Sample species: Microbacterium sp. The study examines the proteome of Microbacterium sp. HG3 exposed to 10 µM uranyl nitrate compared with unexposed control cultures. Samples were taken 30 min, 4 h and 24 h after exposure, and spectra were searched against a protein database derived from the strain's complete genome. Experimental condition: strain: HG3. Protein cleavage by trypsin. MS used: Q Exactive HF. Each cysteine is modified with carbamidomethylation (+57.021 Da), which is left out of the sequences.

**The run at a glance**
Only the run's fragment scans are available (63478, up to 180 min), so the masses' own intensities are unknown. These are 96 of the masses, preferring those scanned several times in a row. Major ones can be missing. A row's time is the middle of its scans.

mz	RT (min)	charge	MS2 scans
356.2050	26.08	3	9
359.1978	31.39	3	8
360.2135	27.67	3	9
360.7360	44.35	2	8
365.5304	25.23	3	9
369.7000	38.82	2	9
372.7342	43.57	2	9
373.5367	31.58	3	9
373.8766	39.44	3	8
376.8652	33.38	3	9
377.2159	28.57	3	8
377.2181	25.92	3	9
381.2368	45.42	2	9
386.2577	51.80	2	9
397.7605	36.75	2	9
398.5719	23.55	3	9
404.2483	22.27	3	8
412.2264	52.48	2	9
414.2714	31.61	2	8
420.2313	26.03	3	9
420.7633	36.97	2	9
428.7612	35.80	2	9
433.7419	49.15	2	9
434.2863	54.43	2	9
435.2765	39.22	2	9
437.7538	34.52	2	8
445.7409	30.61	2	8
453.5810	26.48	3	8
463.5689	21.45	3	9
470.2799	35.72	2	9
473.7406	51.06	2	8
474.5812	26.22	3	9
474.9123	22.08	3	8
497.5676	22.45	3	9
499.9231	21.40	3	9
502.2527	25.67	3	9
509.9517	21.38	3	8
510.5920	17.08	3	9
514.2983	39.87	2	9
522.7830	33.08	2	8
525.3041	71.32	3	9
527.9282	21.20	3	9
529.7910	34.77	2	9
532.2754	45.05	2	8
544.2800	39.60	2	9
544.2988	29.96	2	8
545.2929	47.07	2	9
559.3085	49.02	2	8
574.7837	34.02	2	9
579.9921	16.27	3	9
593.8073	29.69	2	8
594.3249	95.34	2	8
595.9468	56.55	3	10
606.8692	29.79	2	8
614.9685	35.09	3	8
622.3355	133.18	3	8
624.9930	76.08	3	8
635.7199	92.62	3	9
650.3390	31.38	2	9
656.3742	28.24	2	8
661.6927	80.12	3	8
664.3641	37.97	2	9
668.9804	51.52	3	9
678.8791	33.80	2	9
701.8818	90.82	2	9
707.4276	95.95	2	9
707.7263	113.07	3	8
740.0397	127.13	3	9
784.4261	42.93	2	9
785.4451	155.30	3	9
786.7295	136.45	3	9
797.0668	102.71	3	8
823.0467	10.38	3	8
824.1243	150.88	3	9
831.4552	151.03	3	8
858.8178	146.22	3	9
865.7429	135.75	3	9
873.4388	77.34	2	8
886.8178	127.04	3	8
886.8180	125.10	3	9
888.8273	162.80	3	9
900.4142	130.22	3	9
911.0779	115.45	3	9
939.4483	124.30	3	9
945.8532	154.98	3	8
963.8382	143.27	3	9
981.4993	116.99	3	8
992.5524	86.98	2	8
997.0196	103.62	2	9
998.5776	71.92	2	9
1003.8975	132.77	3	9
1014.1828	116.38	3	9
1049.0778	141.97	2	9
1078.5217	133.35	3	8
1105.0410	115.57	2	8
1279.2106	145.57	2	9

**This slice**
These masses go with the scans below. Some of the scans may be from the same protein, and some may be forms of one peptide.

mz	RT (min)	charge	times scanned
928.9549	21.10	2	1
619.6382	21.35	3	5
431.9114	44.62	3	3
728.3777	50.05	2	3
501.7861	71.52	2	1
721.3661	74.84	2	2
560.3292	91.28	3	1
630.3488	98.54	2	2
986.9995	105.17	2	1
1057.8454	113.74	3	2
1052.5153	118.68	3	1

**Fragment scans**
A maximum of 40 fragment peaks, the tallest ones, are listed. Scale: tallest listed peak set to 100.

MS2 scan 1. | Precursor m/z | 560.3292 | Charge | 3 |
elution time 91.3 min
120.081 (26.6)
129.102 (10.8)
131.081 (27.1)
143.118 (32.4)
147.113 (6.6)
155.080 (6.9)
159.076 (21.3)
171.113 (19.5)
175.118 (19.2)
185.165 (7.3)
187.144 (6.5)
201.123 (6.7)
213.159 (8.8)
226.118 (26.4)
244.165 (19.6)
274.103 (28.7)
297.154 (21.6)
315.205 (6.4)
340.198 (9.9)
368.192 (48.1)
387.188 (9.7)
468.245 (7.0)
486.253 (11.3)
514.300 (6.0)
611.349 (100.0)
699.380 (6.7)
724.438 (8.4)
Identified fragments: y1 147.113 | y2 244.165 | y3 315.205 | y6 514.300 | y7 611.349 | y8 724.438 | b2 159.076 | b3 274.103 | b4 387.188 | b5 486.253 | y1-H2O 129.102 | b5-H2O 468.245 | a2 131.081 | int(IG-CO) 143.118 | int(PG) 155.080 | int(IG) 171.113 | int(LV-CO) 185.165 | int(LV) 213.159 | int(PGA) 226.118 | int(PGAA) 297.154 | int(PGAAA) 368.192
Plausible peptides:
- SADLVIGSVLIPGAAAPK: 0.99

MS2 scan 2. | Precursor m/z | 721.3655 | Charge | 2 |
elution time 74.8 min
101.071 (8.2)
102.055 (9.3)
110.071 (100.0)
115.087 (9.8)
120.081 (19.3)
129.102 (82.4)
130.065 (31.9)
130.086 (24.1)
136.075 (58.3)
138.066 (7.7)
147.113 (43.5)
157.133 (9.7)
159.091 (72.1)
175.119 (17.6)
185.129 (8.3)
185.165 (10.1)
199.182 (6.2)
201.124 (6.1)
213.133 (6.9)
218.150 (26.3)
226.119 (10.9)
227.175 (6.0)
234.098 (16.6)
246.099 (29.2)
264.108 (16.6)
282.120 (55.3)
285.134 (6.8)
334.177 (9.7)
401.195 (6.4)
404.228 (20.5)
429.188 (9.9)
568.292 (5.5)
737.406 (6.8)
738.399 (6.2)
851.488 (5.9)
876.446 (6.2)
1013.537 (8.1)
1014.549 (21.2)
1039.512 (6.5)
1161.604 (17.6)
Identified fragments: y1 147.113 | y2 218.150 | y3 404.228 | y8 1013.537 | b3 282.120 | b4 429.188 | y1-H2O 129.102 | y1-NH3 130.086 | y2-NH3 201.124 | b3-H2O 264.108 | a4 401.195 | int(HF) 285.134 | int(YLG) 334.177 | H immonium 110.071 | F immonium 120.081 | Y immonium 136.075 | W immonium 159.091
Plausible peptides:
- GSHFYLGLYWAK: 0.99

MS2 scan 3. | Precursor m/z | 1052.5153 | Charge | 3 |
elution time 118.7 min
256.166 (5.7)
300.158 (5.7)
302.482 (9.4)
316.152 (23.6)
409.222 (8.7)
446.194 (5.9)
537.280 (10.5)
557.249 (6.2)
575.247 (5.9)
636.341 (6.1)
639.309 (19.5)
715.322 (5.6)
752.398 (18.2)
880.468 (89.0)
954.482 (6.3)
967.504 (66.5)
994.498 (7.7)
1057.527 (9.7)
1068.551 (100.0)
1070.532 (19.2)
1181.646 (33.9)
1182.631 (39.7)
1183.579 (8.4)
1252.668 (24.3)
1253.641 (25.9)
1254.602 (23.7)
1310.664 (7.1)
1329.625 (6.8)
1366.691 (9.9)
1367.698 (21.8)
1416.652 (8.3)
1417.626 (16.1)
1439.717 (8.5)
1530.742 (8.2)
Identified fragments: y3 409.222 | y4 537.280 | y5 636.341 | y7 880.468 | y8 967.504 | y9 1068.551 | y10 1181.646 | y11 1252.668 | b3 316.152 | b6 575.247 | b13 1416.652 | b6-H2O 557.249 | int(AAL) 256.166 | int(LDA) 300.158
Plausible peptides:
- SLDAGMLDEHIAYLTSDAALTSPFVQSFR: 0.90

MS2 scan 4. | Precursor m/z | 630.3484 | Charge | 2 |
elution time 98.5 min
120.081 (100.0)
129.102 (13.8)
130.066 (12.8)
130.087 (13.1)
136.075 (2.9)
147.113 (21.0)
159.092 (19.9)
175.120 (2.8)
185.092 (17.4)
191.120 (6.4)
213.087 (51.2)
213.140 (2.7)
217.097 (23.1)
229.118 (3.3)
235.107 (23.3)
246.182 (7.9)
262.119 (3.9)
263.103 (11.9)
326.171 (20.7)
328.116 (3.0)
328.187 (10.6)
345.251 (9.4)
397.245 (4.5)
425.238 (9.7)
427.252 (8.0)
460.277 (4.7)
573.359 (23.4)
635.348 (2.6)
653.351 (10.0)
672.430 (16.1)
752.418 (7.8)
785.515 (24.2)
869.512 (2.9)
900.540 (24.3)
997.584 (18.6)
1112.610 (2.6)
Identified fragments: y1 147.113 | y2 246.182 | y3 345.251 | y4 460.277 | y5 573.359 | y6 672.430 | y7 785.515 | y8 900.540 | b2 263.103 | y1-H2O 129.102 | y1-NH3 130.087 | a2 235.107 | int(DP-CO) 185.092 | int(DP) 213.087 | int(DL) 229.118 | int(PDL) 326.171 | int(DPD) 328.116 | int(DLV) 328.187 | int(PDLV) 425.238 | int(PDLVLD) 653.351 | F immonium 120.081
Plausible peptides:
- FDPDLVLDVVK: 0.99

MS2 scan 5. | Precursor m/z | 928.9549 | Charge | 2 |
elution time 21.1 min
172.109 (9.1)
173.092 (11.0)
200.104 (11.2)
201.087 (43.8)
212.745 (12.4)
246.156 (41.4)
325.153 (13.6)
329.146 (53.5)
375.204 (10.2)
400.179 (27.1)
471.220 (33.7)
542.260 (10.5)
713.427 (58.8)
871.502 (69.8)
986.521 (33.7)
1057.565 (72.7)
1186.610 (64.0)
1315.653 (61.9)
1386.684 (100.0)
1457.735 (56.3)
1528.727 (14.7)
Identified fragments: y2 246.156 | y3 375.204 | y6 713.427 | y8 871.502 | y9 986.521 | y10 1057.565 | y11 1186.610 | y12 1315.653 | y13 1386.684 | y14 1457.735 | b2 201.087 | b3 329.146 | b4 400.179 | b5 471.220 | b6 542.260 | a2 173.092 | int(QA-CO) 172.109 | int(QA) 200.104
Plausible peptides:
- AEQAAAEEADSAPKIEAR: 0.99

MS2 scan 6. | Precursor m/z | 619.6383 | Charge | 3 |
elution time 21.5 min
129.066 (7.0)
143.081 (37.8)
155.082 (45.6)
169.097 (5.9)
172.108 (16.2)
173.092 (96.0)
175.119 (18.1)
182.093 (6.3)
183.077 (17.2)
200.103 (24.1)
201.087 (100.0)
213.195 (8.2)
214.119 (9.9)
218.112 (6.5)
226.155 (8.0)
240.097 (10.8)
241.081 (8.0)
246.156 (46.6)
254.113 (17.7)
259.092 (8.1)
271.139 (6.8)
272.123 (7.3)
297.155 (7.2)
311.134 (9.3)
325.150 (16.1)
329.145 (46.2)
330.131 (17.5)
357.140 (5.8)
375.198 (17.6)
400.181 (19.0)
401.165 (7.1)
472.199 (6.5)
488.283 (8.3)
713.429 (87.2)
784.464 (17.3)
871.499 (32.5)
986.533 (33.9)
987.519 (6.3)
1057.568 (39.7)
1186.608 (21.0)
Same neutral mass as scan 5, in a different charge state and at about the same time. The peaks in common include scan 5's b4, y2, y3, y6, y8, y9, y10 and y11.
Identified fragments: y1 175.119 | y2 246.156 | y3 375.198 | y4 488.283 | y6 713.429 | y7 784.464 | y8 871.499 | y9 986.533 | y10 1057.568 | y11 1186.608 | b2 201.087 | b3 329.145 | b4 400.181 | b2-H2O 183.077 | b3-H2O 311.134 | a2 173.092 | int(AA) 143.081 | int(AP) 169.097 | int(QA-CO) 172.108 | int(QA) 200.103 | int(AAA) 214.119 | int(PK) 226.155 | int(EE-H2O) 241.081 | int(AAE-H2O) 254.113 | int(EE) 259.092 | int(QAA) 271.139 | int(AAE) 272.123 | int(AEE) 330.131 | int(AAEE) 401.165
Plausible peptides:
- AEQAAAEEADSAPKIEAR: 0.99

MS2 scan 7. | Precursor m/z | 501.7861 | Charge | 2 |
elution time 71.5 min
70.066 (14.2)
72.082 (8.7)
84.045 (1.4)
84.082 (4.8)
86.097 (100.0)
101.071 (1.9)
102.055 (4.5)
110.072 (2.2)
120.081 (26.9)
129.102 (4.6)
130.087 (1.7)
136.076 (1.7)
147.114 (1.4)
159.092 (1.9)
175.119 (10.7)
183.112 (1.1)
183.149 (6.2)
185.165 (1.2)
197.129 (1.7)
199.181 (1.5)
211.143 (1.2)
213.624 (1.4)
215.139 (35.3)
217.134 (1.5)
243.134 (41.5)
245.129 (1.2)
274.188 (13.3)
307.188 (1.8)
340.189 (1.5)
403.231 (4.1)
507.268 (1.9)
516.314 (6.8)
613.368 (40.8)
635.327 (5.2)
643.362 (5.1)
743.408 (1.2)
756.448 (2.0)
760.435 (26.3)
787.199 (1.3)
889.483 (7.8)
Identified fragments: y1 175.119 | y2 274.188 | y3 403.231 | y4 516.314 | y5 613.368 | y5^2 307.188 | y6 760.435 | y7 889.483 | b2 243.134 | y6-NH3 743.408 | a2 215.139 | int(PI-CO) 183.149 | int(PI) 211.143 | int(FP-CO) 217.134 | int(FP) 245.129 | int(PIE) 340.189 | P immonium 70.066 | V immonium 72.082 | E-H2O immonium 84.045 | L/I immonium 86.097 | E immonium 102.055 | F immonium 120.081
Plausible peptides:
- IEFPIEVR: 0.99

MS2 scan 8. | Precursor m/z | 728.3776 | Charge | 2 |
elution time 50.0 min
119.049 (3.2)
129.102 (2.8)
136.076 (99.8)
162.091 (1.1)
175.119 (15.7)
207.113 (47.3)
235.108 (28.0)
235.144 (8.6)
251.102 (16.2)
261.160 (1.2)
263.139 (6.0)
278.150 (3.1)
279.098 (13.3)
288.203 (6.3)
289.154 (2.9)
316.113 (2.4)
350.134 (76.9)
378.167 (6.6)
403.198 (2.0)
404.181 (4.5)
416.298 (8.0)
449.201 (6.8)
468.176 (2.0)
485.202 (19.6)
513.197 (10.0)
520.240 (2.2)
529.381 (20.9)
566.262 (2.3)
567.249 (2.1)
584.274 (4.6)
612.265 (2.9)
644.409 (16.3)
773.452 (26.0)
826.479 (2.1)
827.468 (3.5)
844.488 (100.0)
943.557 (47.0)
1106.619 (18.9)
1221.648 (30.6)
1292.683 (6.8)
Identified fragments: y1 175.119 | y2 288.203 | y3 416.298 | y4 529.381 | y5 644.409 | y6 773.452 | y7 844.488 | y8 943.557 | y9 1106.619 | y10 1221.648 | y11 1292.683 | b2 235.108 | b3 350.134 | b4 513.197 | b5 612.265 | y7-H2O 826.479 | y7-NH3 827.468 | a2 207.113 | a4 485.202 | a5 584.274 | int(YV-CO) 235.144 | int(DY-CO) 251.102 | int(YV) 263.139 | int(DY) 279.098 | int(AED) 316.113 | int(DYV) 378.167 | int(ADYV) 449.201 | Y immonium 136.076
Plausible peptides:
- YADYVAEDIKIR: 0.99

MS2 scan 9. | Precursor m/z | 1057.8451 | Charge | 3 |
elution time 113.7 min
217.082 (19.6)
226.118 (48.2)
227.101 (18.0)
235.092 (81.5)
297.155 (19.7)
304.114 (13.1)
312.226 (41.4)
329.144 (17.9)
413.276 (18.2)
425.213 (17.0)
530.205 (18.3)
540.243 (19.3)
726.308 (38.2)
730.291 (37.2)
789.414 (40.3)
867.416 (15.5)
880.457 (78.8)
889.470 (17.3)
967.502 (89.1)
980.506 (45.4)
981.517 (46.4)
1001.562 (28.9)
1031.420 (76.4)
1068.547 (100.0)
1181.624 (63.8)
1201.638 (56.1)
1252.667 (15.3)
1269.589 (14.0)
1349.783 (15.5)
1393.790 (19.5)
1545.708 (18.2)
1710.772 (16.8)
Compared with scan 3, this peptide measures about 15.99 Da heavier. Shared peaks include that scan's y7, y8, y9, y10 and y11.
Identified fragments: y7 880.457 | y8 967.502 | y9 1068.547 | y10 1181.624 | y11 1252.667 | b12 1269.589 | b14 1545.708 | b16^2 867.416 | int(TSD) 304.114
Plausible peptides:
- SLDAGM(+15.99)LDEHIAYLTSDAALTSPFVQSFR: 0.90

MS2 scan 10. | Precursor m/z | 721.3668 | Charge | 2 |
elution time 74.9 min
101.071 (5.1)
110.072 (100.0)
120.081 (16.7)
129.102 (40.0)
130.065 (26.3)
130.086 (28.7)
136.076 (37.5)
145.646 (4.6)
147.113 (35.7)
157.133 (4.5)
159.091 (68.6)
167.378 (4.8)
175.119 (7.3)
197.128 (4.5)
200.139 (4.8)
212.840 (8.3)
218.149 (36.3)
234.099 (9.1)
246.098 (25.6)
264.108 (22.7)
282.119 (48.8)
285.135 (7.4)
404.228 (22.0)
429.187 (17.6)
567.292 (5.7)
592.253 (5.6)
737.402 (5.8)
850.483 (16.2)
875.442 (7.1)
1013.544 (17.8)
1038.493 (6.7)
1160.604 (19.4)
Same precursor as scan 2 and at about the same time. The peaks in common include that scan's b3, b4, y1, y2, y3 and y8.
Identified fragments: y1 147.113 | y2 218.149 | y3 404.228 | y4 567.292 | y6 737.402 | y7 850.483 | y8 1013.544 | y9 1160.604 | b3 282.119 | b4 429.187 | b5 592.253 | b8 875.442 | b9 1038.493 | y1-H2O 129.102 | y1-NH3 130.086 | y2-H2O 200.139 | b3-H2O 264.108 | int(HF) 285.135 | H immonium 110.072 | F immonium 120.081 | Y immonium 136.076 | W immonium 159.091
Plausible peptides:
- GSHFYLGLYWAK: 0.99

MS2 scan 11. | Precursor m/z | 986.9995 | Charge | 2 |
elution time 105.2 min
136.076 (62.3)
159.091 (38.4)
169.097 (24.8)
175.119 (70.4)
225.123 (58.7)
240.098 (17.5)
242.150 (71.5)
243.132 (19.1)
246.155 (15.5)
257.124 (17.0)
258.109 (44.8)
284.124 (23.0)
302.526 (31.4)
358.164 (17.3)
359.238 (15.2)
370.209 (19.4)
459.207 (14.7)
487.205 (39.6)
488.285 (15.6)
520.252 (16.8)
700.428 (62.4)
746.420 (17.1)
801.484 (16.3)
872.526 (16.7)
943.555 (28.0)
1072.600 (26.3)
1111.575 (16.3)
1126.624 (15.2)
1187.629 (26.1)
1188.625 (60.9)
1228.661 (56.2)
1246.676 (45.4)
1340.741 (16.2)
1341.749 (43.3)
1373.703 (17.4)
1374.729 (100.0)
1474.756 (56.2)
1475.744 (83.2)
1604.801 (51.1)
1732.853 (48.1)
Identified fragments: y1 175.119 | y2 246.155 | y3 359.238 | y4 488.285 | y7 801.484 | y8 872.526 | y9 943.555 | y10 1072.600 | y11 1187.629 | y12 1373.703 | y13 1474.756 | b2 242.150 | b3 370.209 | b2-NH3 225.123 | W immonium 159.091
Plausible peptides:
- IQQETWDEAASLIELAR: 0.99

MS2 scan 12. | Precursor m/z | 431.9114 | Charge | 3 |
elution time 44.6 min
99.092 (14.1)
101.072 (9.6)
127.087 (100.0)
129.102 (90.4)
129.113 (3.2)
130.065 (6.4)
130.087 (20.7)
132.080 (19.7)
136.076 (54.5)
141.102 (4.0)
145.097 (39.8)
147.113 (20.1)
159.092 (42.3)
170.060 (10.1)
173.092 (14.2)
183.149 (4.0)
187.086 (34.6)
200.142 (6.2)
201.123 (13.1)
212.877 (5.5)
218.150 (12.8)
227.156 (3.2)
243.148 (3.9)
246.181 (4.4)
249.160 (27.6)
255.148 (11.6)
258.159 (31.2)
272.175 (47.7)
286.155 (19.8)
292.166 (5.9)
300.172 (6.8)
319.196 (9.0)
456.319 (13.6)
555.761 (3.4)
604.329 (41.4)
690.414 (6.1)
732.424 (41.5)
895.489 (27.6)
Identified fragments: y1 147.113 | y2 218.150 | y3 319.196 | y6 604.329 | y7 732.424 | y8 895.489 | b2 286.155 | y1-H2O 129.102 | y1-NH3 130.087 | y2-NH3 201.123 | a2 258.159 | int(TA-CO) 145.097 | int(TA) 173.092 | int(WI-CO) 272.175 | int(YK) 292.166 | int(WI) 300.172 | Y immonium 136.076 | W immonium 159.092
Plausible peptides:
- VWIYKGDLTAK: 0.99

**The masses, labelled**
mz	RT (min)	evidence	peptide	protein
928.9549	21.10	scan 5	AEQAAAEEADSAPKIEAR	DUF349 domain-containing protein (A0AAJ6ARF9)
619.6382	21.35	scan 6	AEQAAAEEADSAPKIEAR	DUF349 domain-containing protein (A0AAJ6ARF9)
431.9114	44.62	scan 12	VWIYKGDLTAK	rpsC
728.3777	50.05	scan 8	YADYVAEDIKIR	rpsC
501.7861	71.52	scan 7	IEFPIEVR	D-arabinono-1,4-lactone oxidase (A0AAJ5SI63)
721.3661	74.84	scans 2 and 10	GSHFYLGLYWAK	-
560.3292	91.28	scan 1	SADLVIGSVLIPGAAAPK	-
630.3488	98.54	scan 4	FDPDLVLDVVK	-
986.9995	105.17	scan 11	IQQETWDEAASLIELAR	-
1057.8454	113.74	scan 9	SLDAGM(+15.99)LDEHIAYLTSDAALTSPFVQSFR	SAM-dependent methyltransferase (A0AAD3X1M5)
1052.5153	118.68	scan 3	SLDAGMLDEHIAYLTSDAALTSPFVQSFR	SAM-dependent methyltransferase (A0AAD3X1M5)

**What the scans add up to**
- Scans 8 and 12: 2 peptides of 30S ribosomal protein S3 (rpsC, A0ACD4B4N2, Microbacterium maritypicum). These scans cover residues 33-44 and 204-214 of its 251 residues.